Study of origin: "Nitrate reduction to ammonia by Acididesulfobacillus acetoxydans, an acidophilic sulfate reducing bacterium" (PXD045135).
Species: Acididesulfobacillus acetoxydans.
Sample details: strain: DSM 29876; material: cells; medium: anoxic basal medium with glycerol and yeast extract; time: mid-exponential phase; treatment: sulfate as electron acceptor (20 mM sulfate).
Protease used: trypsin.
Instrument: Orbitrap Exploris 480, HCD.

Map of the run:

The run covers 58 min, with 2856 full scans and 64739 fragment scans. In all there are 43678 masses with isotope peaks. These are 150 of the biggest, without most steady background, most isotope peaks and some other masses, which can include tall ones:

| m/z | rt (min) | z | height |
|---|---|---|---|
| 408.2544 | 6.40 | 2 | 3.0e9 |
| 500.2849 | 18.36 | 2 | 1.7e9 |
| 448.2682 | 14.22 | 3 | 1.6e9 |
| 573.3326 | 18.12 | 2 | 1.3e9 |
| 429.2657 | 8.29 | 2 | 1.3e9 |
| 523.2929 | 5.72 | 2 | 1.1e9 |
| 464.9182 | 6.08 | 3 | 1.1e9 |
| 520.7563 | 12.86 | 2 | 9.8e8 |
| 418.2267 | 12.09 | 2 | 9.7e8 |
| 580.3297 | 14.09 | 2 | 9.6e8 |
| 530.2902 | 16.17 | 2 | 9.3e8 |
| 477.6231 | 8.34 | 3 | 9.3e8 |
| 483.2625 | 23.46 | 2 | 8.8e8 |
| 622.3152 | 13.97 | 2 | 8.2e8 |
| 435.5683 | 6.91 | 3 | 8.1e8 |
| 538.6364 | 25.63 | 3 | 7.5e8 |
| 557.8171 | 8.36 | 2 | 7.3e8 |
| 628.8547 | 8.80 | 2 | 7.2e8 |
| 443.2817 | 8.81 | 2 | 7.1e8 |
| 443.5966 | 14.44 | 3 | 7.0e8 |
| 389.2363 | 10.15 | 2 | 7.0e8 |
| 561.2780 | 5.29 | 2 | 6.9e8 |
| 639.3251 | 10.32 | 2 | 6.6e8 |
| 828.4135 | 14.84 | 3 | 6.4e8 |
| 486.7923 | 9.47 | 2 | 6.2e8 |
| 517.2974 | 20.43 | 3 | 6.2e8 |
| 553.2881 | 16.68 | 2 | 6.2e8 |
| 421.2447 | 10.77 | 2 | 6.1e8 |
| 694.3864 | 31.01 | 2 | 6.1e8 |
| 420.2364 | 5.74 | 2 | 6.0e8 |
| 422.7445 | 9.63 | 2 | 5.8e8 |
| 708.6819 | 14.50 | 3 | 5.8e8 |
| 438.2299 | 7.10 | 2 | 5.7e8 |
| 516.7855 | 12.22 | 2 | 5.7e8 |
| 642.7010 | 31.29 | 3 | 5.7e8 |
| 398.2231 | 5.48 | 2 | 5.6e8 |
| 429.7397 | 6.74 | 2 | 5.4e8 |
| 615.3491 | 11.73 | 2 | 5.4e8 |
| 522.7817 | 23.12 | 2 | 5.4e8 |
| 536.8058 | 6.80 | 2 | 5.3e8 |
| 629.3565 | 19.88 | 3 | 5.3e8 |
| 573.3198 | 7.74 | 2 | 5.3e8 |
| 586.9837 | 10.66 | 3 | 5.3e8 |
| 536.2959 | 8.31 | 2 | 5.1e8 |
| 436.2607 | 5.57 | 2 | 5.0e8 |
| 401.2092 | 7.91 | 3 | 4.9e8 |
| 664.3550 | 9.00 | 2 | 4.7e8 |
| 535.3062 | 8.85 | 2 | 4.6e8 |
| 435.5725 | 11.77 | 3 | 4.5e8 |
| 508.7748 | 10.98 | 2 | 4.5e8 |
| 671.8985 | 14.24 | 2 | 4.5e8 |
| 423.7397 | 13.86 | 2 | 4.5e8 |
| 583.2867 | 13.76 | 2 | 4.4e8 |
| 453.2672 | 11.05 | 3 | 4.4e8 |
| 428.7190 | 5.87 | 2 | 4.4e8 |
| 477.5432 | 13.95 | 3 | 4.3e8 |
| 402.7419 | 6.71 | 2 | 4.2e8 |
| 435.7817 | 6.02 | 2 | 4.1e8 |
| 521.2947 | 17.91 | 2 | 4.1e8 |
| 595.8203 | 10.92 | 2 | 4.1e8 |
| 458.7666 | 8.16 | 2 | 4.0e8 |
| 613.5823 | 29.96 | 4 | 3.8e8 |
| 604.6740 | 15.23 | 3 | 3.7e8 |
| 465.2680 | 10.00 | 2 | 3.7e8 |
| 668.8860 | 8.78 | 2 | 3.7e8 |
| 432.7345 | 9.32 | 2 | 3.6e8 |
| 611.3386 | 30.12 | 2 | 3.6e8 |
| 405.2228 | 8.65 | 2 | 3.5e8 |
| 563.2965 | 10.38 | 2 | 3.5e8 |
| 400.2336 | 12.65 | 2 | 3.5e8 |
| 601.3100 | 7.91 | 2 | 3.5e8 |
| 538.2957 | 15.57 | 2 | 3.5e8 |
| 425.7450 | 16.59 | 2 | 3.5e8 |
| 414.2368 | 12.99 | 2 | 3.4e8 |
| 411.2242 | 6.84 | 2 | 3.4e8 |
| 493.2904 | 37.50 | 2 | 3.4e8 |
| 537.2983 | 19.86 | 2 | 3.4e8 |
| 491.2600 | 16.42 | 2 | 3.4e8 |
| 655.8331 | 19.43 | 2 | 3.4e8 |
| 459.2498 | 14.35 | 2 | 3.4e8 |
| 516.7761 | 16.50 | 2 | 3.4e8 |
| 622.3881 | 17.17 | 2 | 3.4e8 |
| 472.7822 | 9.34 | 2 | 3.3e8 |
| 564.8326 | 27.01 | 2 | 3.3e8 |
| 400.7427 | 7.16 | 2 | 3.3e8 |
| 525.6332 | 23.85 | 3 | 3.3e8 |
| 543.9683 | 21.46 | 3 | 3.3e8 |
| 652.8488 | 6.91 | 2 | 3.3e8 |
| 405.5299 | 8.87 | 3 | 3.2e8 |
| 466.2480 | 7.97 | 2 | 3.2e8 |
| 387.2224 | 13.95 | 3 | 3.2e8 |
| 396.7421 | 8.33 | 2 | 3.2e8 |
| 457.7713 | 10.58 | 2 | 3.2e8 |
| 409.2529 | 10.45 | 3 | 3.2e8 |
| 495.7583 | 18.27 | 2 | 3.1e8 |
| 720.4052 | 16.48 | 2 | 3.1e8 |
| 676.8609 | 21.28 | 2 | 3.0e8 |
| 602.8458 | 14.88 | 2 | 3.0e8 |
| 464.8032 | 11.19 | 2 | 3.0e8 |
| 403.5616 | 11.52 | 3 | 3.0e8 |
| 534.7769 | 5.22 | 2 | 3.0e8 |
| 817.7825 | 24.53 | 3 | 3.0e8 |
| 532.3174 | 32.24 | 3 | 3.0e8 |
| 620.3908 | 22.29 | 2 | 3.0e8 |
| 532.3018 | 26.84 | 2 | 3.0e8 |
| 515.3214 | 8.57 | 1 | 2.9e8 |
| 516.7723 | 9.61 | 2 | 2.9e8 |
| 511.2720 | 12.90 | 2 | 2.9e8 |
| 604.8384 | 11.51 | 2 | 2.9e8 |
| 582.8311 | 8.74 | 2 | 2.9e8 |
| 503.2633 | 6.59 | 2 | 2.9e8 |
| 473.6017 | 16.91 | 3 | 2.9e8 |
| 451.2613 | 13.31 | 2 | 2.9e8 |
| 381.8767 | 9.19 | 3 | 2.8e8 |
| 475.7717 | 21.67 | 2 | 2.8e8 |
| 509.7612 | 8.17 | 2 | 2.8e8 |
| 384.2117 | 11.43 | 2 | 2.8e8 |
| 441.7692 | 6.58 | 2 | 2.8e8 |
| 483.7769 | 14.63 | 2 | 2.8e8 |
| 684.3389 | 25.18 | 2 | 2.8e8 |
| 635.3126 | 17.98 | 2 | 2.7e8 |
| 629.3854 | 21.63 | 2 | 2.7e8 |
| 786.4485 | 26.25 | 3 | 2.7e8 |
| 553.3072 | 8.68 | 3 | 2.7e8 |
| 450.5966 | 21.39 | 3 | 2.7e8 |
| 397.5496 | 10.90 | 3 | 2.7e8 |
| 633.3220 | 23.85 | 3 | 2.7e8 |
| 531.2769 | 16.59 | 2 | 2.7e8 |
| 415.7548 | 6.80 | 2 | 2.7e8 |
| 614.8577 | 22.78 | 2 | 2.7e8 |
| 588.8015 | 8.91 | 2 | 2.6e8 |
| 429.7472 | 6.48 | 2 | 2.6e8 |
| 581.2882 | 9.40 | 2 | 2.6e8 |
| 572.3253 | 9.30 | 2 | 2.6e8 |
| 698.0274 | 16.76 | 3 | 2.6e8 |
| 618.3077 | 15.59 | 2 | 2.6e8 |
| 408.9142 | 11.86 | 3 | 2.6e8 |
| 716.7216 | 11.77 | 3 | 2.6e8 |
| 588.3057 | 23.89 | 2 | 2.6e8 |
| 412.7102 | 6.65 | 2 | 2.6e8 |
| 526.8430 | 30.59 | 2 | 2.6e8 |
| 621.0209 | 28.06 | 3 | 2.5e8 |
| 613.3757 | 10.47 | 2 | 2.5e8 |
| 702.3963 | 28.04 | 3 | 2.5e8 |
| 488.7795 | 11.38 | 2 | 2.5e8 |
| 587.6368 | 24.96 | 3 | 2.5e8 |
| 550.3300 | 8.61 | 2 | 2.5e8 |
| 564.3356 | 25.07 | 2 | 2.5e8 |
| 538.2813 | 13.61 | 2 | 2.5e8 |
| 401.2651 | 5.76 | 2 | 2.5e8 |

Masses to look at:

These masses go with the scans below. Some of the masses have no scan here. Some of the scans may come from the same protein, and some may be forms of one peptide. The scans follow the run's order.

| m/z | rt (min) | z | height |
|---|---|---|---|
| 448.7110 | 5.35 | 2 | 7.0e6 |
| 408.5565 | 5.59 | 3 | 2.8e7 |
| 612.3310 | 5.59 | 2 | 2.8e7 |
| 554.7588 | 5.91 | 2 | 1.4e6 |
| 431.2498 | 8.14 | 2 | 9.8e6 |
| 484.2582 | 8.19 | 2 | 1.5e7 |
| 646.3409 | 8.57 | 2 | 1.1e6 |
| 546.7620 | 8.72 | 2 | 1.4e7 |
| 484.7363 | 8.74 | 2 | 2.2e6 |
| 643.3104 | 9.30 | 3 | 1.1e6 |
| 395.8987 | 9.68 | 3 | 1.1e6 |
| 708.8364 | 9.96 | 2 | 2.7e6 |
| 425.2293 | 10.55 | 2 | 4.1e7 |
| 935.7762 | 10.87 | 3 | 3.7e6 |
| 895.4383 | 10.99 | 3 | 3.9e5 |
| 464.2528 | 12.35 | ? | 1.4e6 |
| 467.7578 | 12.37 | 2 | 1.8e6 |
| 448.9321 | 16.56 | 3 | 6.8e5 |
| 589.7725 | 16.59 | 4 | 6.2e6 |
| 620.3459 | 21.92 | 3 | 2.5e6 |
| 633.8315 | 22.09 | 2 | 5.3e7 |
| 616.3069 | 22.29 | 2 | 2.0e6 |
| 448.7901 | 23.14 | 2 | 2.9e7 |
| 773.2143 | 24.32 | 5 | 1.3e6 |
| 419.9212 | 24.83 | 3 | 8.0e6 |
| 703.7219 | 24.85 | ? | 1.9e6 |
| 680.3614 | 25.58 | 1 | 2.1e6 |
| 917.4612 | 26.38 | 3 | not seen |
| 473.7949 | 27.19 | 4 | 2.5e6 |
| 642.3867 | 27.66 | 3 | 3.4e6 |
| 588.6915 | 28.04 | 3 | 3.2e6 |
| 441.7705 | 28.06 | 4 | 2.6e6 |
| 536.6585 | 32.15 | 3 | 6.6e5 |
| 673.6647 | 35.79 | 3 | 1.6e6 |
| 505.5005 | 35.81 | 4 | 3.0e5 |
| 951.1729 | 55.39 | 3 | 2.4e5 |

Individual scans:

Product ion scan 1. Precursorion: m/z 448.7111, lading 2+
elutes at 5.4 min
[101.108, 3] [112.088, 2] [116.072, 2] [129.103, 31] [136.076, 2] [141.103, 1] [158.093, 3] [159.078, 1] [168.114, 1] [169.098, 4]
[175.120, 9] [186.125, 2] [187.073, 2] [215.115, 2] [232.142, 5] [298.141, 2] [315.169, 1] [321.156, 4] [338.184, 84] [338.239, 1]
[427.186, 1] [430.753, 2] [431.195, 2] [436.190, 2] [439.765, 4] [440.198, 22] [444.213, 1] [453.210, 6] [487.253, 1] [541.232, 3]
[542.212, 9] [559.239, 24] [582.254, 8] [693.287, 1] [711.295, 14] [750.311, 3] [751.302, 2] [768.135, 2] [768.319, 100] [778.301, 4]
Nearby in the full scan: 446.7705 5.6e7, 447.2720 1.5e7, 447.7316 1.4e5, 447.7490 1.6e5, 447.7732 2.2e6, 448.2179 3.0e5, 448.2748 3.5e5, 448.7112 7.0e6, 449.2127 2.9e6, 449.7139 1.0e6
Assigned peaks:
mz,ion
101.108,a1
112.088,immonium R-NH3
136.076,immonium Y
158.093,y1-NH3
159.078,internal-GE-CO
168.114,b2-H2O
169.098,b2-NH3
175.120,y1
186.125,b2
187.073,internal-GE
298.141,b3-NH3
315.169,b3
321.156,y2-NH3
338.184,y2
427.186,b4-NH3
436.190,y3-NH3
440.198,parent-NH3++
444.213,b4
453.210,y3
541.232,b5-H2O
542.212,b5-NH3
559.239,b5
582.254,y4
693.287,y5-H2O
711.295,y5
750.311,y6-H2O
768.319,y6
Best candidate: KGEEDYR
Match probability: 0.99
Other possibilities: none
From: Transcription termination/antitermination protein NusA (nusA, A0A8S0X0F1)

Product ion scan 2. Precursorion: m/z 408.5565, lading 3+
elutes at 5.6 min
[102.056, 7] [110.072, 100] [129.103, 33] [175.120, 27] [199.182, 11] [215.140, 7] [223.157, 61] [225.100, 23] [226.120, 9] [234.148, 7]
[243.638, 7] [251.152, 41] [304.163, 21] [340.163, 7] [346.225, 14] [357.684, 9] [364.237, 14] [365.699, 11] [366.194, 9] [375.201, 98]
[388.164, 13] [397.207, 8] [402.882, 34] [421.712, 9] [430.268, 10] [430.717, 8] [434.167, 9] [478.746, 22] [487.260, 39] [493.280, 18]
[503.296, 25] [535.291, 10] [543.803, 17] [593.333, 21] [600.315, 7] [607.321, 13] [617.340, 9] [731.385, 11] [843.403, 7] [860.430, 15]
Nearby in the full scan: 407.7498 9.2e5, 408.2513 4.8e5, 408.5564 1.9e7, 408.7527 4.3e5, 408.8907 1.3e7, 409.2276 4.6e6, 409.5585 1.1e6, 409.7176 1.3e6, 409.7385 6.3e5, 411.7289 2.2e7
Assigned peaks:
mz,ion
102.056,immonium E
110.072,immonium H
175.120,y1
223.157,a2
243.638,y4-NH3++
251.152,b2
304.163,y2
346.225,b3-H2O
357.684,y6-NH3++
364.237,b3
366.194,y6++
375.201,y3
402.882,parent-NH3+++
421.712,y7-H2O++
430.717,y7++
478.746,y8-NH3++
487.260,y8++
493.280,b4
503.296,y4
535.291,y9-NH3++
543.803,y9++
600.315,y5-NH3
607.321,b5
617.340,y5
731.385,y6
843.403,y7-NH3
860.430,y7
Best candidate: HILENNKAER
Match probability: 0.99
Other possibilities: none
From: Sporulation transcriptional regulator SpoIIID (DEACI_0347, A0A8S0X326)

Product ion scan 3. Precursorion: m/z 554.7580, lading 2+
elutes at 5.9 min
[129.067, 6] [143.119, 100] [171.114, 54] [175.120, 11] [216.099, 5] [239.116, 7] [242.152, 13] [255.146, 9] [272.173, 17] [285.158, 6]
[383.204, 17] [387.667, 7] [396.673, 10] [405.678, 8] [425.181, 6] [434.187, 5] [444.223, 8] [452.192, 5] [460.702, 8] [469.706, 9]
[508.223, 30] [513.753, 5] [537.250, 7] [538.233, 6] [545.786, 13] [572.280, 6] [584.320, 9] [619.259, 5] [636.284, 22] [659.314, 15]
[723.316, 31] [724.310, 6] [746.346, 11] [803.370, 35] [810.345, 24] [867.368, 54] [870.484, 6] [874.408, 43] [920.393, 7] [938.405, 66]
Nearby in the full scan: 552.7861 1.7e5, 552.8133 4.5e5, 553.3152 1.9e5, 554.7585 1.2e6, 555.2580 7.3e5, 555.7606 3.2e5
Assigned peaks:
mz,ion
129.067,internal-AG
143.119,a2
171.114,b2
175.120,y1
216.099,internal-SQ
242.152,b3
396.673,y7-H2O++
405.678,y7++
425.181,y8-H2O++
434.187,y8++
444.223,y4-CH4SO
460.702,y9-H2O++
469.706,y9++
508.223,y4
572.280,y5-CH4SO
619.259,y5-NH3
636.284,y5
659.314,y6-CH4SO
723.316,y6
746.346,y7-CH4SO
803.370,y8-CH4SO
810.345,y7
867.368,y8
874.408,y9-CH4SO
920.393,y9-H2O
938.405,y9
Best candidate: GIAGSSQGM(ox)ER
Match probability: 0.99
Other possibilities: none
From: Uridylate kinase (pyrH, A0A8S0VY35)

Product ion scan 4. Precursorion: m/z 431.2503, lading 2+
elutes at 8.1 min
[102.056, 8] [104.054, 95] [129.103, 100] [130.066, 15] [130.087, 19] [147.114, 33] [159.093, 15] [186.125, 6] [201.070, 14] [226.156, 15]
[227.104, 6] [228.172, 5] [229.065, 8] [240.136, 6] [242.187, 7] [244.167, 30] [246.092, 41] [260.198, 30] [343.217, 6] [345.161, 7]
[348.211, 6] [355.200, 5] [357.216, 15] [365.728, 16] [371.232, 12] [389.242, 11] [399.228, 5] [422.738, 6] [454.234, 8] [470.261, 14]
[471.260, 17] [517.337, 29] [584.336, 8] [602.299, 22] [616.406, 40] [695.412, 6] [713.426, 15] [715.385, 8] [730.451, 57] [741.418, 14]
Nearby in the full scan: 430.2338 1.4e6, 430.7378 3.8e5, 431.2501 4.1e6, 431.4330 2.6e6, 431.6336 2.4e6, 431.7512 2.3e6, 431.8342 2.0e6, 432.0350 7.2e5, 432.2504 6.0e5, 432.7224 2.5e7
Assigned peaks:
mz,ion
102.056,immonium E
104.054,immonium M
129.103,y1-H2O
130.087,y1-NH3
147.114,y1
228.172,internal-VK
229.065,b2-NH3
242.187,y2-H2O
246.092,b2
260.198,y2
345.161,b3
357.216,y6-NH3++
365.728,y6++
371.232,y3-H2O
389.242,y3
422.738,parent-NH3++
471.260,internal-NVKE
517.337,y4
602.299,b5
616.406,y5
713.426,y6-NH3
715.385,b6
730.451,y6
Best candidate: MNVKEIK
Match probability: 0.99
Other possibilities: none
From: 1-deoxy-D-xylulose-5-phosphate synthase (DEACI_0480, A0A8S0X1R0)

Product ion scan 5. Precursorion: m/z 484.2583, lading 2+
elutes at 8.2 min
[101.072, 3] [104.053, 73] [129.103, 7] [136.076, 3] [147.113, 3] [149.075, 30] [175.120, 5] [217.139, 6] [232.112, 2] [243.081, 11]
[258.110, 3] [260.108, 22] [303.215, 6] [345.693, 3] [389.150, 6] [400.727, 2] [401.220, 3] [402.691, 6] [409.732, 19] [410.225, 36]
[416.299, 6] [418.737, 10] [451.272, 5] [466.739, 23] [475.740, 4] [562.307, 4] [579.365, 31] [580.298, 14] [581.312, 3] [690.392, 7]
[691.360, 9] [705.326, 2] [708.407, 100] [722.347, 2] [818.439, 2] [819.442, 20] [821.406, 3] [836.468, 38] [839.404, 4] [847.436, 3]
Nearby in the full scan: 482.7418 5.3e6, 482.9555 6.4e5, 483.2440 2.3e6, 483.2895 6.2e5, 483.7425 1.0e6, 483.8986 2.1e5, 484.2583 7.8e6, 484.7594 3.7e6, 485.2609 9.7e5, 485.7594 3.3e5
Assigned peaks:
mz,ion
101.072,immonium Q
104.053,immonium M
129.103,y1-H2O
136.076,immonium Y
147.113,y1
232.112,a2
243.081,b2-NH3
258.110,internal-QE
260.108,b2
303.215,y2
389.150,b3
402.691,b6-NH3++
409.732,y6-H2O++
410.225,y6-NH3++
416.299,y3
418.737,y6++
475.740,parent-NH3++
579.365,y4
690.392,y5-H2O
708.407,y5
819.442,y6-NH3
821.406,b6
836.468,y6
Best candidate: MQEYIRK
Match probability: 0.99
Other possibilities: none
From: Sporulation transcriptional regulator SpoIIID (DEACI_0347, A0A8S0X326)

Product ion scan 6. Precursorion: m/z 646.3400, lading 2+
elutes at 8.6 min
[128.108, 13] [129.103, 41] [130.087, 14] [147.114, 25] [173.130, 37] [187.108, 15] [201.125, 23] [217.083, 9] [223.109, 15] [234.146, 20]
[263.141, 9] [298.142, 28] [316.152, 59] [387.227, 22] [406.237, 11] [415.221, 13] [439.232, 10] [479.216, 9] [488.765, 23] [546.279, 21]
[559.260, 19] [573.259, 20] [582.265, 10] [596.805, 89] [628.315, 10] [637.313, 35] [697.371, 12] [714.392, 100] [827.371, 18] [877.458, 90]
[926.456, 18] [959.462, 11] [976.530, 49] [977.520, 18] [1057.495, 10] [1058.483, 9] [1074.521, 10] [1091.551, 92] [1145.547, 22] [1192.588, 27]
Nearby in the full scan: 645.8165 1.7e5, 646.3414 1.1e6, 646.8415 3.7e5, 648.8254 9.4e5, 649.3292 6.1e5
Assigned peaks:
mz,ion
129.103,y1-H2O
130.087,y1-NH3
147.114,y1
173.130,a2
201.125,b2
217.083,internal-TD
263.141,internal-VY
298.142,b3-H2O
316.152,b3
387.227,a4
415.221,b4
439.232,y7++
479.216,internal-TDVY
488.765,y8++
546.279,y9++
596.805,y10++
697.371,y6-NH3
714.392,y6
877.458,y7
976.530,y8
1074.521,y9-NH3
1091.551,y9
Best candidate: VTDVYPRANEK
Match probability: 0.99
Other possibilities: none
From: Transcription termination/antitermination protein NusA (nusA, A0A8S0X0F1)

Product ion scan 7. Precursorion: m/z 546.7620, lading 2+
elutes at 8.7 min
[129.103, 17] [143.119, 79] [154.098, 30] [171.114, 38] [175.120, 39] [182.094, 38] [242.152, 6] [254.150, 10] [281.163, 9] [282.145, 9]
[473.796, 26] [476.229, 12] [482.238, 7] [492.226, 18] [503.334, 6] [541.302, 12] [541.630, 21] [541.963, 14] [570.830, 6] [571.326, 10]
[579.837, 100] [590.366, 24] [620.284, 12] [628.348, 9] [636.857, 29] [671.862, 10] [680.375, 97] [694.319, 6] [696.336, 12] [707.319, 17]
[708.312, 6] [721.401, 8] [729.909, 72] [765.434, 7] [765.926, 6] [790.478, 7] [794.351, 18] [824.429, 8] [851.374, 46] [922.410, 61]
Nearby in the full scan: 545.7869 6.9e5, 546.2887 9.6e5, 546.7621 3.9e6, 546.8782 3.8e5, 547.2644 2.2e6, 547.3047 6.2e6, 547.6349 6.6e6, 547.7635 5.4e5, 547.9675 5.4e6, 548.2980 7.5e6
Relative to scan 3, the neutral mass is about 15.99 Da lighter. The peaks in common include that scan's b2, b3 and y1. Shifted by that mass: scan 3's y4 to 492.226, y5 to 620.284, y6 to 707.319, y7 to 794.351, y8 to 851.374.
Assigned peaks:
mz,ion
143.119,a2
171.114,b2
175.120,y1
242.152,b3
281.163,b4-H2O
492.226,y4
620.284,y5
707.319,y6
794.351,y7
851.374,y8
922.410,y9
Best candidate: GIAGSSQGMER
Match probability: 0.99
Other possibilities: none
From: Uridylate kinase (pyrH, A0A8S0VY35)

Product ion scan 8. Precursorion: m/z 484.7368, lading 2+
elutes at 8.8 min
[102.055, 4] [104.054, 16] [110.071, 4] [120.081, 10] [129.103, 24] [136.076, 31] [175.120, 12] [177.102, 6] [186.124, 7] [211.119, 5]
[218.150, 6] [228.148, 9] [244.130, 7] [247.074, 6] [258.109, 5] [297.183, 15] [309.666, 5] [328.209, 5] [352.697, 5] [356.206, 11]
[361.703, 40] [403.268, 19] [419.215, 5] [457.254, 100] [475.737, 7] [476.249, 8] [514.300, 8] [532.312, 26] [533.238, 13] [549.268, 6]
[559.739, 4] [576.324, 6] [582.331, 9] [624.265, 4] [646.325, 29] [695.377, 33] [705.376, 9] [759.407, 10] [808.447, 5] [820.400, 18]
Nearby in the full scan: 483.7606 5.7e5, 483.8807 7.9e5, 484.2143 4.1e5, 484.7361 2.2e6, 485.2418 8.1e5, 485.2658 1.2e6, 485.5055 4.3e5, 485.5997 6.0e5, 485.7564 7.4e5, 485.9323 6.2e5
Assigned peaks:
mz,ion
102.055,immonium E
104.054,immonium M
136.076,immonium Y
175.120,y1
247.074,b2
297.183,y4++
352.697,y5-H2O++
361.703,y5++
419.215,y6++
475.737,parent-H2O++
576.324,y4-NH3
705.376,y5-NH3
820.400,y6-NH3
Best candidate: MDEVRYR
Match probability: 0.98
Other possibilities: none
From: Uridylate kinase (pyrH, A0A8S0VY35)
Apparently also in the isolation window: M(ox)EKGALLYEGKAK (3+), giving y2 218.150, y4 403.268, y5 532.312, b5 533.238, b6 646.325, y6 695.377, b7 759.407

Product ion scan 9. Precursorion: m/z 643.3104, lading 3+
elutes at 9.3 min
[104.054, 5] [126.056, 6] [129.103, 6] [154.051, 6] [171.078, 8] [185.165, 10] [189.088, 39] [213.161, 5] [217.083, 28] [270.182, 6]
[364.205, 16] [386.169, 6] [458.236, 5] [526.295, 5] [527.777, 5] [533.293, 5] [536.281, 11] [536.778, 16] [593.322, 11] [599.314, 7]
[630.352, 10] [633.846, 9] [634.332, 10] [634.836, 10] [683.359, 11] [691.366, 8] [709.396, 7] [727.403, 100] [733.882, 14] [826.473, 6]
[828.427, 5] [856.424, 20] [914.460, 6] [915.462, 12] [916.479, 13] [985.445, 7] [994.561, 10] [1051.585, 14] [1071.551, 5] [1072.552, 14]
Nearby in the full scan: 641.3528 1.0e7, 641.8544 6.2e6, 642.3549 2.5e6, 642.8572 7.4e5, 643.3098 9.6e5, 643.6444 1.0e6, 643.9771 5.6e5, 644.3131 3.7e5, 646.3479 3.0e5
Assigned peaks:
mz,ion
104.054,immonium M
129.103,y1-H2O
189.088,a2
217.083,b2
364.205,y6++
526.295,y10++
533.293,y4
630.352,y5
683.359,y13++
709.396,y6-H2O
727.403,y6
733.882,y14++
826.473,y7
856.424,y17++
994.561,y9
1051.585,y10
Best candidate: SEGGMTGQEGPAVPPKEEK
Match probability: 0.99
Other possibilities: none
From: Transcription termination/antitermination protein NusA (nusA, A0A8S0X0F1)

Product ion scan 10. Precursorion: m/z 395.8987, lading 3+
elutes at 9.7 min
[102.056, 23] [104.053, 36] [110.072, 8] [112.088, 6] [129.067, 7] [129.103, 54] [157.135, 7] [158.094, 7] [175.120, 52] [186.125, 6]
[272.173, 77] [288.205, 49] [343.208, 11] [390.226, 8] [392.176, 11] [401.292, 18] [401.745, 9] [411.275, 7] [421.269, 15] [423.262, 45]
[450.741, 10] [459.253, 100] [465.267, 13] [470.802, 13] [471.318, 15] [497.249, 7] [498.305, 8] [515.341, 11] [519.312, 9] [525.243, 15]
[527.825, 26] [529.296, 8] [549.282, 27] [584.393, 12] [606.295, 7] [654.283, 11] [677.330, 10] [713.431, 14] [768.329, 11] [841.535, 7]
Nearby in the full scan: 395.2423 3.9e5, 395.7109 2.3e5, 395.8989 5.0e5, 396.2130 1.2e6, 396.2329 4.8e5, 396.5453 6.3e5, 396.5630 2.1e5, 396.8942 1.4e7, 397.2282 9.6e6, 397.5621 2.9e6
Relative to scan 4, this peptide measures about 324.19 Da heavier. Shifted by that mass, divided by the ion's charge: scan 4's y2 to 584.393 (y5 here), y3 to 713.431 (y6 here), y4 to 841.535 (y7 here), y6++ to 527.825 (y9++ here).
Assigned peaks:
mz,ion
102.056,immonium E
104.053,immonium M
112.088,immonium R-NH3
158.094,y1-NH3
175.120,y1
272.173,y2
343.208,y3
390.226,parent-NH3+++
421.269,y7++
470.802,y8++
519.312,y9-NH3++
527.825,y9++
584.393,y5
713.431,y6
841.535,y7
Best candidate: MNVKEIKAPR
Match probability: 0.99
Other possibilities: none
From: 1-deoxy-D-xylulose-5-phosphate synthase (DEACI_0480, A0A8S0X1R0)

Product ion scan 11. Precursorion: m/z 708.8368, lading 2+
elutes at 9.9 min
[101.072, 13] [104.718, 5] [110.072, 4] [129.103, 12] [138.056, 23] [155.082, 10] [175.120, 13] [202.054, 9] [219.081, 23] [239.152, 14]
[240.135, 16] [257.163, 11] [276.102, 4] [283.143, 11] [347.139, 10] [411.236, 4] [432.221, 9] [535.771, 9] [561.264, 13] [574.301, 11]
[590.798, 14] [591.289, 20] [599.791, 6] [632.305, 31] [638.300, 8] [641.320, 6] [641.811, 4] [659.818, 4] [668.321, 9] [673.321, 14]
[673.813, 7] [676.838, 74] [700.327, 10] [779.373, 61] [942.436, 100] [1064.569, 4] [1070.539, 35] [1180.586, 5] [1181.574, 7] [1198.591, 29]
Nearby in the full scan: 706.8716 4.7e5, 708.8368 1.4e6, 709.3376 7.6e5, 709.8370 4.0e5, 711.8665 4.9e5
Assigned peaks:
mz,ion
101.072,immonium Q
155.082,b2-CH4SO
175.120,y1
219.081,b2
257.163,internal-QK
276.102,internal-M(ox)Q
283.143,b3-CH4SO
347.139,b3
411.236,b4-CH4SO
432.221,y3
535.771,y8++
561.264,y4
574.301,b5-CH4SO
590.798,y9-H2O++
591.289,y9-NH3++
599.791,y9++
632.305,y5
638.300,b5
641.320,y10-CH4SO++
673.321,y10++
676.838,parent-CH4SO++
700.327,parent-NH3++
779.373,y6
942.436,y7
1070.539,y8
1180.586,y9-H2O
1181.574,y9-NH3
1198.591,y9
Best candidate: AM(ox)QKYFAEQER
Match probability: 0.99
Other possibilities: none
From: Transcription termination/antitermination protein NusA (nusA, A0A8S0X0F1)

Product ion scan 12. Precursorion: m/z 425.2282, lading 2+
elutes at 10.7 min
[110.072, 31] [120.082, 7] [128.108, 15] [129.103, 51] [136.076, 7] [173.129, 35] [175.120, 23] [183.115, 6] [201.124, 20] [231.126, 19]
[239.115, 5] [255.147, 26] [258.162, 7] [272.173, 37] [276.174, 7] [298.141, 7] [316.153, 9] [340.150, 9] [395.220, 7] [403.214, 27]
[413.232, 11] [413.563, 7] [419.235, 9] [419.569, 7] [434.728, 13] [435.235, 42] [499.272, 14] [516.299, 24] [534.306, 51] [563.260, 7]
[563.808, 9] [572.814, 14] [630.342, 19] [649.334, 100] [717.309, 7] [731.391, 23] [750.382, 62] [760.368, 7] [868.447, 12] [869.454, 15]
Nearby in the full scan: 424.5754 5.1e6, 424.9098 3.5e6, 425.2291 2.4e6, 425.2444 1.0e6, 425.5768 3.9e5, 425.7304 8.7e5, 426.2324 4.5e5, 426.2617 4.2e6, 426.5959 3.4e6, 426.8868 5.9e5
Compared with scan 6, this peptide measures about 442.22 Da lighter. Recurring here: scan 6's b2 and b3. Shifted by that mass: that scan's y6 to 272.173 (y2 here), y7 to 435.235 (y3 here), y8 to 534.306 (y4 here), y9 to 649.334 (y5 here).
Assigned peaks:
mz,ion
136.076,immonium Y
173.129,a2
175.120,y1
183.115,b2-H2O
201.124,b2
255.147,y2-NH3
272.173,y2
298.141,b3-H2O
316.153,b3
435.235,y3
534.306,y4
649.334,y5
750.382,y6
Best candidate: VTDVYPR
Match probability: 0.99
Other possibilities: none
From: Transcription termination/antitermination protein NusA (nusA, A0A8S0X0F1)
Apparently also in the isolation window: KFKHTNIMPR (3+), giving b2 276.174, y3 403.214, y4 516.299, y5 630.342, y6 731.391, y7 868.447

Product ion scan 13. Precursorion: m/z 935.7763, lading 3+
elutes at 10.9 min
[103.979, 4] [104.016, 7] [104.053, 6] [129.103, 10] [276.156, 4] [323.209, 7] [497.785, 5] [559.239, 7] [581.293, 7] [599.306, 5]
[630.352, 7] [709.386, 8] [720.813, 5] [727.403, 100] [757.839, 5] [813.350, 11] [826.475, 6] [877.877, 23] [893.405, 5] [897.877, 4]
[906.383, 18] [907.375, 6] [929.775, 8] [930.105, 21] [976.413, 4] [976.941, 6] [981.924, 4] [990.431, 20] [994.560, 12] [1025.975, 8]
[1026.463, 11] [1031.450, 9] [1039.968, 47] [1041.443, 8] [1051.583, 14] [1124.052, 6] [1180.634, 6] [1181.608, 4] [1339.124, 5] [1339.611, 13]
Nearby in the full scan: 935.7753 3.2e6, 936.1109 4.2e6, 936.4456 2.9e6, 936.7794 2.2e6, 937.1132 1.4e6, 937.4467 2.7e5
Against scan 9, this peptide measures about 877.40 Da heavier. The peaks in common include that scan's y5, y6, y7, y9 and y10.
Assigned peaks:
mz,ion
104.053,immonium M
129.103,y1-H2O
276.156,y2
323.209,internal-PPK
497.785,y9++
559.239,b5
581.293,internal-PPKEE
630.352,y5
709.386,y6-H2O
720.813,b13++
727.403,y6
813.350,b15++
826.475,y7
877.877,b16++
897.877,b17-NH3++
906.383,b17++
929.775,parent-H2O+++
930.105,parent-NH3+++
981.924,b19-NH3++
990.431,b19++
994.560,y9
1031.450,b20-NH3++
1039.968,b20++
1051.583,y10
1124.052,y21++
1180.634,y11
1339.124,y25++
Best candidate: KGEEDYRSEGGMTGQEGPAVPPKEEK
Match probability: 0.90
Other possibilities: none
From: Transcription termination/antitermination protein NusA (nusA, A0A8S0X0F1)

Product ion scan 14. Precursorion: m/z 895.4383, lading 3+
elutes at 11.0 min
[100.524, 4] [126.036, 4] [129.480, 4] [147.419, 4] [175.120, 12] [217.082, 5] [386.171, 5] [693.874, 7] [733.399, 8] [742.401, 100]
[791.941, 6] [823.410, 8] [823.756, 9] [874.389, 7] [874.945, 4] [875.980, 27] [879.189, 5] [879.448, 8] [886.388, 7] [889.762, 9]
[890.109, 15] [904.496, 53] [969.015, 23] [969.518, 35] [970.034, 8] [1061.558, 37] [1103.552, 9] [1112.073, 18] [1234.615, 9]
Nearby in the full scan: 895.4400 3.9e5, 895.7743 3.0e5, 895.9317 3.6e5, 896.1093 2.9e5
Relative to scan 9, this peptide measures about 756.38 Da heavier. Recurring here: scan 9's b2. Shifted by that mass, divided by the ion's charge: scan 9's y6++ to 742.401 (y12++ here), y10++ to 904.496 (y16++ here), y13++ to 1061.558 (y19++ here), y14++ to 1112.073 (y20++ here), y17++ to 1234.615 (y23++ here).
Assigned peaks:
mz,ion
175.120,y1
217.082,b2
693.874,y11++
733.399,y12-H2O++
742.401,y12++
791.941,y13++
875.980,y15++
889.762,parent-NH3+++
904.496,y16++
969.015,y17++
969.518,y17++ iso1
1061.558,y19++
1103.552,y20-NH3++
1112.073,y20++
1234.615,y23++
Best candidate: SEGGMTGQEGPAVPPKEEKLSERDR
Match probability: 0.90
Other possibilities: none
From: Transcription termination/antitermination protein NusA (nusA, A0A8S0X0F1)

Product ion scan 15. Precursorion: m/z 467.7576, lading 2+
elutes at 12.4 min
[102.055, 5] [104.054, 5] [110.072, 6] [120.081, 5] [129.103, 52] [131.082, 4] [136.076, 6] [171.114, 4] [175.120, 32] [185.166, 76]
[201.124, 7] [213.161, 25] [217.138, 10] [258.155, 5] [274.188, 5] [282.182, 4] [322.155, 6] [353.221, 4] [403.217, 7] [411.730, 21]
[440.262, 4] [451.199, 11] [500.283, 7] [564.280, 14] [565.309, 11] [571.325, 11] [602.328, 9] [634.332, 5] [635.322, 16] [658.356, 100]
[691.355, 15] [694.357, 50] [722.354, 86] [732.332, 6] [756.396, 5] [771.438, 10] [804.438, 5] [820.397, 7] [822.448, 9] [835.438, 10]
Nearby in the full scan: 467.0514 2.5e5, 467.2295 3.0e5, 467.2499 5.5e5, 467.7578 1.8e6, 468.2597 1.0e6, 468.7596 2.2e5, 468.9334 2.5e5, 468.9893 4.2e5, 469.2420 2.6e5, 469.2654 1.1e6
Assigned peaks:
mz,ion
102.055,immonium E
104.054,immonium M
175.120,y1
185.166,a2
201.124,internal-LS
213.161,b2
258.155,y2-CH4SO
282.182,b3-H2O
322.155,y2
353.221,b4-H2O
451.199,y3
500.283,y4-CH4SO
564.280,y4
571.325,y5-CH4SO
635.322,y5
658.356,y6-CH4SO
722.354,y6
771.438,y7-CH4SO
835.438,y7
Best candidate: VLSAIEM(ox)R
Match probability: 0.99
Other possibilities: none
From: Uridylate kinase (pyrH, A0A8S0VY35)

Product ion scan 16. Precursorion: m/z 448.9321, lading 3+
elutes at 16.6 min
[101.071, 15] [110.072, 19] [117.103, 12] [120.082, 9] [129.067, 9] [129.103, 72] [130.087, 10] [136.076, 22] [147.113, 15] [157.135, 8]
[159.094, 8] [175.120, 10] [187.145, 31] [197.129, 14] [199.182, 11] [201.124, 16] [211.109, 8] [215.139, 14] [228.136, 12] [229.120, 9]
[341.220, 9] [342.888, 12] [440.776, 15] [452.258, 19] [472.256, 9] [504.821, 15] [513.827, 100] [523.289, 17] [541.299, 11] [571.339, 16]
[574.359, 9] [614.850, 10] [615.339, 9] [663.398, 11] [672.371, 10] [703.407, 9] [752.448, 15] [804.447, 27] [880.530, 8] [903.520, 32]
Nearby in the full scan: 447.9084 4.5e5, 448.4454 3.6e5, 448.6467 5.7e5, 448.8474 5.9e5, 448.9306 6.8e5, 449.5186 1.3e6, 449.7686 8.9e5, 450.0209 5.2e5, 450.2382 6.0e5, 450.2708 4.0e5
Assigned peaks:
mz,ion
101.071,immonium Q
129.103,y1-H2O
130.087,y1-NH3
147.113,y1
211.109,b2-NH3
228.136,b2
452.258,y8++
574.359,y5
614.850,y11-NH3++
703.407,y6
804.447,y7
903.520,y8
Best candidate: VQTIVTELKGEK
Match probability: 0.99
Other possibilities: none
From: Transcription termination/antitermination protein NusA (nusA, A0A8S0X0F1)

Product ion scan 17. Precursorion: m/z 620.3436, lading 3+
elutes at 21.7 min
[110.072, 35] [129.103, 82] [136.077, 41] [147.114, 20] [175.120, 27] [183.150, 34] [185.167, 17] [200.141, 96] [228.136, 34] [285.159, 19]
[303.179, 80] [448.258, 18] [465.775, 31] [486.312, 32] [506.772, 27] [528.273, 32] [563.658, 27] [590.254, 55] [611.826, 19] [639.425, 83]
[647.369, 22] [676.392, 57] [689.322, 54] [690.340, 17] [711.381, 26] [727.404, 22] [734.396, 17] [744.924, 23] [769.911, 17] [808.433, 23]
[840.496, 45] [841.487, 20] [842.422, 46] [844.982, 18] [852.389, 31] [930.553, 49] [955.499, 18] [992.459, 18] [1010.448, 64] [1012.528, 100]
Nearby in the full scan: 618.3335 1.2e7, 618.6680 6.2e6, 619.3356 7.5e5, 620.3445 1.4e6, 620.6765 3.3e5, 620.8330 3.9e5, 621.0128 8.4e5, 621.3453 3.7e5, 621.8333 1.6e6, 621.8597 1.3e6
Assigned peaks:
mz,ion
136.077,immonium Y
590.254,y5
639.425,b6
689.322,y6
852.389,y7
992.459,y9-H2O
1010.448,y9
Best candidate: KVIIGQPIGTYVGRDNE
Match probability: 0.90
Other possibilities: none
From: Uridylate kinase (pyrH, A0A8S0VY35)

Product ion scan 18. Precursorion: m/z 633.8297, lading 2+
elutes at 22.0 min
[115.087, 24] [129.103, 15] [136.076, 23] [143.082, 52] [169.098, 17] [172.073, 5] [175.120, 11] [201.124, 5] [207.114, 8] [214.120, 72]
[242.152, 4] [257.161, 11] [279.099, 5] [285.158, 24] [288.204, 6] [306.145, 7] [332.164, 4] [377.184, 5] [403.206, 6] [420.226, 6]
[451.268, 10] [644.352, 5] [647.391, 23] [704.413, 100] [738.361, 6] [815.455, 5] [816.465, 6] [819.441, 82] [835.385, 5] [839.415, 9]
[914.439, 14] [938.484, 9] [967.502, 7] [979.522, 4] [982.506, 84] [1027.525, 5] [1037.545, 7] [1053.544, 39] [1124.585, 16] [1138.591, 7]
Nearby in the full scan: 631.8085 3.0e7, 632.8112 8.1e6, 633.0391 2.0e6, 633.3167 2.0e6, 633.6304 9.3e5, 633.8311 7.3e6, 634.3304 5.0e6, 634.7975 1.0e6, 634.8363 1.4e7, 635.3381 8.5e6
Assigned peaks:
mz,ion
115.087,a2
136.076,immonium Y
143.082,b2
175.120,y1
214.120,b3
257.161,a4
279.099,internal-YD
285.158,b4
288.204,y2
306.145,internal-AAY
377.184,internal-AAAY
451.268,y3
647.391,y5
704.413,y6
819.441,y7
982.506,y8
1053.544,y9
1124.585,y10
Best candidate: AAAAYDGPVYLR
Match probability: 0.99
Other possibilities: none
From: 1-deoxy-D-xylulose-5-phosphate synthase (DEACI_0480, A0A8S0X1R0)
Apparently also in the isolation window: KTVVTGVEMFR (2+), giving y6 738.361, y7 839.415, y8 938.484, y9 1037.545

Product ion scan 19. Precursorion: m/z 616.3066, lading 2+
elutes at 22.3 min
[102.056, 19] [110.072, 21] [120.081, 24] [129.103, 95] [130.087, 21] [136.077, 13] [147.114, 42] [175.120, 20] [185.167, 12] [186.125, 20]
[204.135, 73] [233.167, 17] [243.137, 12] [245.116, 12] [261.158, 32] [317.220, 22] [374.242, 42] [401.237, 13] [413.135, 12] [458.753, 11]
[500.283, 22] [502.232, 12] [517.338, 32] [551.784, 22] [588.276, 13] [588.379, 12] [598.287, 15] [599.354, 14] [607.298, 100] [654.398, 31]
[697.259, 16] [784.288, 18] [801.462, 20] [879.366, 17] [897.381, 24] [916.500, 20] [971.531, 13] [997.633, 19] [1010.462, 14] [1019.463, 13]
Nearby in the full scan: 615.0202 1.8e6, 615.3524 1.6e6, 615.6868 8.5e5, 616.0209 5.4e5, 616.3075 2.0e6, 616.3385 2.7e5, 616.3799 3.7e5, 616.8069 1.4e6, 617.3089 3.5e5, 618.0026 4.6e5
Assigned peaks:
mz,ion
102.056,a1
110.072,immonium H
120.081,immonium F
129.103,y1-H2O
130.087,y1-NH3
147.114,y1
186.125,y2-H2O
204.135,y2
317.220,y3
401.237,y7++
413.135,b4-H2O
458.753,y8++
517.338,y5
551.784,y10++
607.298,parent-H2O++
654.398,y6
697.259,b6-H2O
784.288,b7-H2O
801.462,y7
897.381,b8-H2O
916.500,y8
1010.462,b9-H2O
Best candidate: EGEDFHSLLGK
Match probability: 0.99
Other possibilities: none
From: Probable transaldolase (tal, A0A8S0X336)

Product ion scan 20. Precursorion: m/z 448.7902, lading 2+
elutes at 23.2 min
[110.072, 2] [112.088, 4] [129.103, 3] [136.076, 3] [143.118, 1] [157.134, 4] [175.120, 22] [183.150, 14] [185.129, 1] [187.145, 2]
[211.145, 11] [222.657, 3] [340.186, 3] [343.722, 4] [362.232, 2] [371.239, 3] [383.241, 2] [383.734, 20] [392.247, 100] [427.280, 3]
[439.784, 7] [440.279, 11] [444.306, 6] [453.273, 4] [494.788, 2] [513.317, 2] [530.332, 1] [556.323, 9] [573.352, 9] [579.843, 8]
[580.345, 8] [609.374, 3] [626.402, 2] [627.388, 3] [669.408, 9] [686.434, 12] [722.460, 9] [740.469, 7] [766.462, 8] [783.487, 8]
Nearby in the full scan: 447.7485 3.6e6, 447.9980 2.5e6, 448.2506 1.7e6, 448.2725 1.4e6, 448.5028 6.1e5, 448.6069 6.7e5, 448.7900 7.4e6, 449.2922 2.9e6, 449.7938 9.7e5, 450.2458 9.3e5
Assigned peaks:
mz,ion
112.088,immonium R-NH3
175.120,y1
183.150,a2
211.145,b2
340.186,internal-PIE
343.722,y5++
383.241,y6-H2O++
383.734,y6-NH3++
392.247,y6++
427.280,y3-NH3
439.784,parent-H2O++
440.279,parent-NH3++
444.306,y3
453.273,b4
556.323,y4-NH3
573.352,y4
609.374,internal-PIELR
669.408,y5-NH3
686.434,y5
722.460,b6
766.462,y6-NH3
783.487,y6
Best candidate: LPIELRR
Match probability: 0.98
Other possibilities: none
From: Antidote-toxin recognition MazE (DEACI_0504, A0A8S0X385)

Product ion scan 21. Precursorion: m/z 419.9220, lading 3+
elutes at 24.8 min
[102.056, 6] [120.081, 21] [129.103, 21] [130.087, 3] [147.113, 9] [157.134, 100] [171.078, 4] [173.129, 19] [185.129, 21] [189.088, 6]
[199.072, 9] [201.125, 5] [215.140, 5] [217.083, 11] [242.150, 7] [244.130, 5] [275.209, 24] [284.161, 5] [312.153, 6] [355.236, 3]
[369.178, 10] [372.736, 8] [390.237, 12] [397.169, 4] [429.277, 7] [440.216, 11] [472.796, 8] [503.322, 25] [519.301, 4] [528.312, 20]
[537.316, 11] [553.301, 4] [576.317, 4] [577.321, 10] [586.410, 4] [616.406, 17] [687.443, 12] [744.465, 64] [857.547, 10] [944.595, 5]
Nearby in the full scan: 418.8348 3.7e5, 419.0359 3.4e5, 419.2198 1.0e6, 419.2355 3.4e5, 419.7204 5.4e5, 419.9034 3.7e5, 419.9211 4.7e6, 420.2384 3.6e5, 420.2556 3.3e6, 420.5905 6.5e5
Assigned peaks:
mz,ion
102.056,immonium E
129.103,y1-H2O
130.087,y1-NH3
147.113,y1
157.134,a2
173.129,internal-SI-CO
185.129,b2
189.088,internal-ES-CO
199.072,internal-ES-H2O
201.125,internal-SI
217.083,internal-ES
242.150,internal-IGA
244.130,internal-DK
275.209,y2
355.236,internal-IGAI
372.736,y7++
390.237,y3
429.277,y8++
472.796,y9++
503.322,y4
528.312,y10-H2O++
537.316,y10++
553.301,b6-H2O
616.406,y5
687.443,y6
744.465,y7
857.547,y8
Best candidate: AIESIGAILDKK
Match probability: 0.99
Other possibilities: none
From: RsbT co-antagonist protein RsbRD, N-terminal domain (DEACI_0671, A0A8S0WED7)

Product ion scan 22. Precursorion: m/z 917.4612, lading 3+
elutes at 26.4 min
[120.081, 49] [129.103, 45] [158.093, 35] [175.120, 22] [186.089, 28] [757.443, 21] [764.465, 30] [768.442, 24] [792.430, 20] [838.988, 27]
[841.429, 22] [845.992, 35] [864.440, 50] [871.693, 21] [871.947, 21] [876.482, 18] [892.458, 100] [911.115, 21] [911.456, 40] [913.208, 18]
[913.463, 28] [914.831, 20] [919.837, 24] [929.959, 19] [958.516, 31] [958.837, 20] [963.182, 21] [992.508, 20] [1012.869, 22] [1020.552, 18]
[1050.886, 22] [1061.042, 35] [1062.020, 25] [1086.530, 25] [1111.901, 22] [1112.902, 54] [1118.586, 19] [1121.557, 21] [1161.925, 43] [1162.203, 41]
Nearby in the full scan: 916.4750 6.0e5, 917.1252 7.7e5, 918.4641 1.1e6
Assigned peaks:
mz,ion
158.093,y1-NH3
175.120,y1
911.115,parent-H2O+++
911.456,parent-NH3+++
958.516,y8-H2O
1121.557,y22++
Best candidate: IGVTHAGVTVGEDGGSHQAIEDISLMR at M+1
Match probability: 0.30
Other possibilities: VFEEGLVLETM(ox)FYADEIRRMER at M+1, 0.15
Another sequence also explains some of the peaks.
From: 1-deoxy-D-xylulose-5-phosphate synthase (DEACI_0480, A0A8S0X1R0), if the peptide is right

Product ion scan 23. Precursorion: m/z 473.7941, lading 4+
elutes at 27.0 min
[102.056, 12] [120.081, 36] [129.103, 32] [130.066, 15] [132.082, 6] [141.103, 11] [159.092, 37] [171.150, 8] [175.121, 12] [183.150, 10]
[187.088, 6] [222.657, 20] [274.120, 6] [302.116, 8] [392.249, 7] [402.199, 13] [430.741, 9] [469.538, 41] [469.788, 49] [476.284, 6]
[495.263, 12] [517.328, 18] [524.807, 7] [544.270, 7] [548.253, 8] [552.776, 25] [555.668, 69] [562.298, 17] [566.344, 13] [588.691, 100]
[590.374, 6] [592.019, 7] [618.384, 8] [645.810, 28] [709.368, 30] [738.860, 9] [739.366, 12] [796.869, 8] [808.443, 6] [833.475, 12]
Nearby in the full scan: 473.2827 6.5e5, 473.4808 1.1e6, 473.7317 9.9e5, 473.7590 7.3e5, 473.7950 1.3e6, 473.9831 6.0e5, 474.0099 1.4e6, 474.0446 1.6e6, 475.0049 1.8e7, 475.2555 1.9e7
Assigned peaks:
mz,ion
102.056,immonium E
175.121,y1
222.657,y3++
392.249,y6++
469.538,parent-NH3++++
469.788,parent-NH3++++ iso1
517.328,y13+++
555.668,y14+++
588.691,y15+++
Best candidate: KVDELGRVVLPIELRR
Match probability: 0.90
Other possibilities: none
From: Antidote-toxin recognition MazE (DEACI_0504, A0A8S0X385)

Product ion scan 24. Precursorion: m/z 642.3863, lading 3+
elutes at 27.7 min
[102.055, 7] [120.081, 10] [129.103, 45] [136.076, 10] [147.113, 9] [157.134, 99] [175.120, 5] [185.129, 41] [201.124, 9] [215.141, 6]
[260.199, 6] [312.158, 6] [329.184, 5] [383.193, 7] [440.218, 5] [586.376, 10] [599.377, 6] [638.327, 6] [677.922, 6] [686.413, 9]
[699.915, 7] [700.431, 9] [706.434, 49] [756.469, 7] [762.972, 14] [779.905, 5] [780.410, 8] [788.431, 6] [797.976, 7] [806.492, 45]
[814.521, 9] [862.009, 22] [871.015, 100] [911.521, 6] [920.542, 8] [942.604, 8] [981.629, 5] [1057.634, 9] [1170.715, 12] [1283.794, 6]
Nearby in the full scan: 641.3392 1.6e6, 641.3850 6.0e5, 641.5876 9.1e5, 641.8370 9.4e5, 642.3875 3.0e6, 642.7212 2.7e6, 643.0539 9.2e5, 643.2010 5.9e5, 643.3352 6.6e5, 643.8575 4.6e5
Against scan 21, this peptide measures about 667.39 Da heavier. The peaks in common include scan 21's b2 and y1. Moved by the same mass, divided by the ion's charge: that scan's y2 to 942.604 (y8 here), y3 to 1057.634 (y9 here), y4 to 1170.715 (y10 here), y5 to 1283.794 (y11 here), y7++ to 706.434 (y13++ here).
Assigned peaks:
mz,ion
102.055,immonium E
129.103,y1-H2O
147.113,y1
157.134,a2
185.129,b2
201.124,internal-SI
260.199,y2
329.184,internal-SIGA
383.193,b4-H2O
599.377,y5
677.922,y12++
686.413,y6
706.434,y13++
762.972,y14++
797.976,y15-NH3++
806.492,y15++
862.009,y16-H2O++
871.015,y16++
942.604,y8
1057.634,y9
1170.715,y10
1283.794,y11
Best candidate: AIESIGAILDKKSPELLK
Match probability: 0.99
Other possibilities: none
From: RsbT co-antagonist protein RsbRD, N-terminal domain (DEACI_0671, A0A8S0WED7)

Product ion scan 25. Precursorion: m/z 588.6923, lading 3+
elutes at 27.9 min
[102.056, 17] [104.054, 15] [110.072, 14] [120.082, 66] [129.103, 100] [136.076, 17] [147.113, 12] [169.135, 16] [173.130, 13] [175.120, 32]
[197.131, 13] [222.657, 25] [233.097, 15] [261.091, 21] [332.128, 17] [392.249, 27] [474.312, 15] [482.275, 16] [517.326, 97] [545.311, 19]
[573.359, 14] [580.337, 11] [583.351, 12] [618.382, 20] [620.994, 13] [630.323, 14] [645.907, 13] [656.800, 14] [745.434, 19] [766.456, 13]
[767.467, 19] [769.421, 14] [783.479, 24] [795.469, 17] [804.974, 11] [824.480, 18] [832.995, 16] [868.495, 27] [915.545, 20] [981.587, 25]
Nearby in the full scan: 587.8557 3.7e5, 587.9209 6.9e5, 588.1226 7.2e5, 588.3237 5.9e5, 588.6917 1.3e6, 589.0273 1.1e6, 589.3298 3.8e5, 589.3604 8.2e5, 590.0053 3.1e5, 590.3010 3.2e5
Relative to scan 23, this peptide measures about 128.09 Da lighter. Recurring here: that scan's y1, y3++, y6++ and y13+++.
Assigned peaks:
mz,ion
102.056,immonium E
175.120,y1
222.657,y3++
392.249,y6++
474.312,y12+++
517.326,y13+++
573.359,y4
645.907,y11-NH3++
766.456,y6-NH3
769.421,b7
783.479,y6
795.469,b14++
824.480,y14-NH3++
832.995,y14++
868.495,b8
981.587,b9
Best candidate: VDELGRVVLPIELRR
Match probability: 0.90
Other possibilities: none
From: Antidote-toxin recognition MazE (DEACI_0504, A0A8S0X385)

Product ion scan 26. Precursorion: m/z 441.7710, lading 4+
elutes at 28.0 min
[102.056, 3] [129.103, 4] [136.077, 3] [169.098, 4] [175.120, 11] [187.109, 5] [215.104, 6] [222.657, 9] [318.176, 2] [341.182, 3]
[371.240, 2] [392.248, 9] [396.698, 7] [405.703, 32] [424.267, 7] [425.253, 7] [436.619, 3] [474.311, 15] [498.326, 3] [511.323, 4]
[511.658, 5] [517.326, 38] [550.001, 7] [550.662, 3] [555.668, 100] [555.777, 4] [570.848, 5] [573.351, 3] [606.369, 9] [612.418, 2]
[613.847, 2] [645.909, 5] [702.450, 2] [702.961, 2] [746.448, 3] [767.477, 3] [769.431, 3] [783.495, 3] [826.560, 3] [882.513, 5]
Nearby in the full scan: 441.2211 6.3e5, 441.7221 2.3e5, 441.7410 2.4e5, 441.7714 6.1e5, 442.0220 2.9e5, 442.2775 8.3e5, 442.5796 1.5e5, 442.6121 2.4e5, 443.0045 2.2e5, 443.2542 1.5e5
Same neutral mass as scan 25, at another charge and at about the same time. The peaks in common include scan 25's b7, y1, y3++, y4, y6, y6++, y12+++ and y13+++.
Assigned peaks:
mz,ion
102.056,immonium E
175.120,y1
187.109,a2
215.104,b2
222.657,y3++
392.248,y6++
436.619,y11+++
474.311,y12+++
498.326,y8++
517.326,y13+++
555.668,y14+++
573.351,y4
645.909,y11-NH3++
702.450,y12-NH3++
769.431,b7
783.495,y6
Best candidate: VDELGRVVLPIELRR
Match probability: 0.99
Other possibilities: none
From: Antidote-toxin recognition MazE (DEACI_0504, A0A8S0X385)

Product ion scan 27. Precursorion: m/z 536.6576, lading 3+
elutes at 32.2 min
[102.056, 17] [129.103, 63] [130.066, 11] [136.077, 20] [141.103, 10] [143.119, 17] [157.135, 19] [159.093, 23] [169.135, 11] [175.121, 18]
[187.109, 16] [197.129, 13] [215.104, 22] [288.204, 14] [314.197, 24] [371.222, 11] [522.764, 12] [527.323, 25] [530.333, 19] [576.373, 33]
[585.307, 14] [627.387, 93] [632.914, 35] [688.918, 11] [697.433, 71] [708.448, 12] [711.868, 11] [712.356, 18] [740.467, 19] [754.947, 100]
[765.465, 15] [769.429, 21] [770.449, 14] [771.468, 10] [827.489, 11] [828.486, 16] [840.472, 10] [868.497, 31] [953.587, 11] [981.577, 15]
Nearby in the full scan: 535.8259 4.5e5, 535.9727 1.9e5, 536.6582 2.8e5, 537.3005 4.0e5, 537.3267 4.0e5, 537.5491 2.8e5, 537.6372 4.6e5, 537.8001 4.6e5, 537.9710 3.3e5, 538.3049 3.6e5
Relative to scan 26, this peptide measures about 156.10 Da lighter. Recurring here: that scan's b2, b7 and y1. Shifted by that mass, divided by the ion's charge: that scan's y6 to 627.387 (y5 here), y6++ to 314.197 (y5++ here).
Assigned peaks:
mz,ion
102.056,immonium E
175.121,y1
187.109,a2
215.104,b2
288.204,y2
314.197,y5++
530.333,y4
576.373,y10++
627.387,y5
632.914,y11++
688.918,y12-NH3++
697.433,y12++
740.467,y6
754.947,y13++
769.429,b7
868.497,b8
953.587,a9
981.577,b9
Best candidate: VDELGRVVLPIELR
Match probability: 0.99
Other possibilities: none
From: Antidote-toxin recognition MazE (DEACI_0504, A0A8S0X385)

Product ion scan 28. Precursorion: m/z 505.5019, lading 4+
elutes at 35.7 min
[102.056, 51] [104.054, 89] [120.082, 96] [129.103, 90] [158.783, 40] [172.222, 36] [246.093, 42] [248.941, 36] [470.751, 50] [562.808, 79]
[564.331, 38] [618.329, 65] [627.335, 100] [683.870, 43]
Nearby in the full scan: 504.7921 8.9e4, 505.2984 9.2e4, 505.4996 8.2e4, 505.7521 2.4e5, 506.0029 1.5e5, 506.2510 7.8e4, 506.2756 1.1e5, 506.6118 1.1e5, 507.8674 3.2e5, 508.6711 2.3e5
Assigned peaks:
mz,ion
102.056,immonium E
104.054,immonium M
120.082,immonium F
246.093,b2
470.751,y7++
562.808,y9++
618.329,y10-H2O++
627.335,y10++
683.870,y11++
Best candidate: MNMEFIEAIHELEKER
Match probability: 0.90
Other possibilities: none
From: Transcription termination/antitermination protein NusA (nusA, A0A8S0X0F1)

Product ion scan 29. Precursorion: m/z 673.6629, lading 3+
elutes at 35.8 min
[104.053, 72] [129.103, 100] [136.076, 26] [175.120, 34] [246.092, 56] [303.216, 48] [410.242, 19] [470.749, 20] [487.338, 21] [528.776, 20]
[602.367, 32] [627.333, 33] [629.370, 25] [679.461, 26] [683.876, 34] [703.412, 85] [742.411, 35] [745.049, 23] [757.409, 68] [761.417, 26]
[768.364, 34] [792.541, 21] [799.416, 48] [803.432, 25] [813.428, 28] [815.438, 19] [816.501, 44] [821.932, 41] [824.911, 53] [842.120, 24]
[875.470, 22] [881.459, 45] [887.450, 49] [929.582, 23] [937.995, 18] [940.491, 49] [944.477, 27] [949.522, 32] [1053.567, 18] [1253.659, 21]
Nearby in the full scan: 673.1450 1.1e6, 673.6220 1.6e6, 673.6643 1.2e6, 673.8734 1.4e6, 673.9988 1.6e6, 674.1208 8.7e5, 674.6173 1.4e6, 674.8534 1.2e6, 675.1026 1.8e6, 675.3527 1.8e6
Same neutral mass as scan 28, in a different charge state and at about the same time. Shared peaks include scan 28's b2, y7++, y10++ and y11++.
Assigned peaks:
mz,ion
104.053,immonium M
175.120,y1
246.092,b2
470.749,y7++
627.333,y10++
683.876,y11++
757.409,y12++
803.432,y6
821.932,y13++
887.450,y14++
940.491,y7
944.477,y15++
1053.567,y8
1253.659,y10
Best candidate: MNMEFIEAIHELEKER
Match probability: 0.99
Other possibilities: none
From: Transcription termination/antitermination protein NusA (nusA, A0A8S0X0F1)
Apparently also in the isolation window: M(ox)LMTKDDLTRDQALLLLTDLAKR (4+), giving y2 303.216, y4 487.338, y5 602.367, y6 703.412, y7 816.501, y8 929.582

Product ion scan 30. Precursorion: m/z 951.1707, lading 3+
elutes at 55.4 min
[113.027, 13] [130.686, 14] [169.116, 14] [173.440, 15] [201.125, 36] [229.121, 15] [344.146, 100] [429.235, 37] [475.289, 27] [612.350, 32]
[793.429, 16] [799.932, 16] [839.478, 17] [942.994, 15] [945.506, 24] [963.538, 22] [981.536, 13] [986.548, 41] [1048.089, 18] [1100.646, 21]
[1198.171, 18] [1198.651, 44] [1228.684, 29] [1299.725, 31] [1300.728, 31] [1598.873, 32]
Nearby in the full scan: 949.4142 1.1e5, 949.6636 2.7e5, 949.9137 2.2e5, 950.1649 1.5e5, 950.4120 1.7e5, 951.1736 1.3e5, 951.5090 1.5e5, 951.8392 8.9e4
Assigned peaks:
mz,ion
201.125,a2
229.121,b2
344.146,b3
475.289,y5
612.350,y6
799.932,y15++
839.478,y8
945.506,parent-NH3+++
986.548,y9
1048.089,y20++
1228.684,y11
1299.725,y12
1300.728,y12 iso1
1598.873,y15
Best candidate: LDDIGENGLNLVADIAEIFQVHGLGTK
Match probability: 0.90
Other possibilities: none
From: Probable transaldolase (tal, A0A8S0X336)

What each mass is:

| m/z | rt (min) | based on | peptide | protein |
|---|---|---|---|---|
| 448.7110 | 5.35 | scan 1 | KGEEDYR | nusA |
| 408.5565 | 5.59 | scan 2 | HILENNKAER | Sporulation transcriptional regulator SpoIIID (A0A8S0X326) |
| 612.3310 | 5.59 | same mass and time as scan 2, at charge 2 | HILENNKAER | Sporulation transcriptional regulator SpoIIID (A0A8S0X326) |
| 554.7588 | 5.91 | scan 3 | GIAGSSQGM(ox)ER | pyrH |
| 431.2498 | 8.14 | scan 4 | MNVKEIK | 1-deoxy-D-xylulose-5-phosphate synthase (A0A8S0X1R0) |
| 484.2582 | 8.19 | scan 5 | MQEYIRK | Sporulation transcriptional regulator SpoIIID (A0A8S0X326) |
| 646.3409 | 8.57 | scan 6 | VTDVYPRANEK | nusA |
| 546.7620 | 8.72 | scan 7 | GIAGSSQGMER | pyrH |
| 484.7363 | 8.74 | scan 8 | MDEVRYR | pyrH |
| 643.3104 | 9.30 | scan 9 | SEGGMTGQEGPAVPPKEEK | nusA |
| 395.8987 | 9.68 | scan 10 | MNVKEIKAPR | 1-deoxy-D-xylulose-5-phosphate synthase (A0A8S0X1R0) |
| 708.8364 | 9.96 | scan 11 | AM(ox)QKYFAEQER | nusA |
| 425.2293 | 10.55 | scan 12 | VTDVYPR | nusA |
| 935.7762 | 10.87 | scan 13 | KGEEDYRSEGGMTGQEGPAVPPKEEK | nusA |
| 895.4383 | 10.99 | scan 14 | SEGGMTGQEGPAVPPKEEKLSERDR | nusA |
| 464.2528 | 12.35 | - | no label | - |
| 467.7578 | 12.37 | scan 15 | VLSAIEM(ox)R | pyrH |
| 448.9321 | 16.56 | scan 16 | VQTIVTELKGEK | nusA |
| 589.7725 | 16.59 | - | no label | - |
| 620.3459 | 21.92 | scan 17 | KVIIGQPIGTYVGRDNE | pyrH |
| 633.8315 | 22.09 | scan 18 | AAAAYDGPVYLR | 1-deoxy-D-xylulose-5-phosphate synthase (A0A8S0X1R0) |
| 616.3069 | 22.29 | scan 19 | EGEDFHSLLGK | tal |
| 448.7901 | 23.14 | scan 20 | LPIELRR | Antidote-toxin recognition MazE (A0A8S0X385) |
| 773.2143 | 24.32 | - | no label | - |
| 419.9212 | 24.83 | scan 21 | AIESIGAILDKK | RsbT co-antagonist protein RsbRD, N-terminal domain (A0A8S0WED7) |
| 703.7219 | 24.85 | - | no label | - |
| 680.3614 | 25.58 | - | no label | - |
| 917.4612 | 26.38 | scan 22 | IGVTHAGVTVGEDGGSHQAIEDISLMR at M+1 (only a guess) | 1-deoxy-D-xylulose-5-phosphate synthase (A0A8S0X1R0), if the peptide is right |
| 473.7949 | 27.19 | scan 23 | KVDELGRVVLPIELRR | Antidote-toxin recognition MazE (A0A8S0X385) |
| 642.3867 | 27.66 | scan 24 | AIESIGAILDKKSPELLK | RsbT co-antagonist protein RsbRD, N-terminal domain (A0A8S0WED7) |
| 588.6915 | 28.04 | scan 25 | VDELGRVVLPIELRR | Antidote-toxin recognition MazE (A0A8S0X385) |
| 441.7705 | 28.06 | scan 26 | VDELGRVVLPIELRR | Antidote-toxin recognition MazE (A0A8S0X385) |
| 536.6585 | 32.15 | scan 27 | VDELGRVVLPIELR | Antidote-toxin recognition MazE (A0A8S0X385) |
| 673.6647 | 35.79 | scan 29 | MNMEFIEAIHELEKER | nusA |
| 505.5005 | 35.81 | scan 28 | MNMEFIEAIHELEKER | nusA |
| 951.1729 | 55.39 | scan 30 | LDDIGENGLNLVADIAEIFQVHGLGTK | tal |

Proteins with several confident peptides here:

- Scans 1, 6, 9, 11, 12, 13, 14, 16, 28 and 29: 9 peptides of Transcription termination/antitermination protein NusA (nusA, A0A8S0X0F1). These scans cover residues 1-16, 258-269, 292-302 and 583-625 of its 636 residues.
- Scans 2 and 5: 2 peptides of Sporulation transcriptional regulator SpoIIID (DEACI_0347, A0A8S0X326). These scans cover residues 1-7 and 58-67 of its 82 residues.
- Scans 3, 7, 8, 15 and 17: 4 peptides of Uridylate kinase (pyrH, A0A8S0VY35). These scans cover residues 1-7, 60-70, 101-108 and 225-241 of its 241 residues.
- Scans 4, 10 and 18: 3 peptides of 1-deoxy-D-xylulose-5-phosphate synthase (DEACI_0480, A0A8S0X1R0). These scans cover residues 1-10 and 153-164 of its 312 residues. Scan 22 may belong here too.
- Scans 19 and 30: 2 peptides of Probable transaldolase (tal, A0A8S0X336). These scans cover residues 35-45 and 133-159 of its 215 residues.
- Scans 20, 23, 25, 26 and 27: 4 peptides of Antidote-toxin recognition MazE (DEACI_0504, A0A8S0X385). These scans cover residues 9-24 of its 93 residues.
- Scans 21 and 24: 2 peptides of RsbT co-antagonist protein RsbRD, N-terminal domain (DEACI_0671, A0A8S0WED7). These scans cover residues 2-19 of its 177 residues.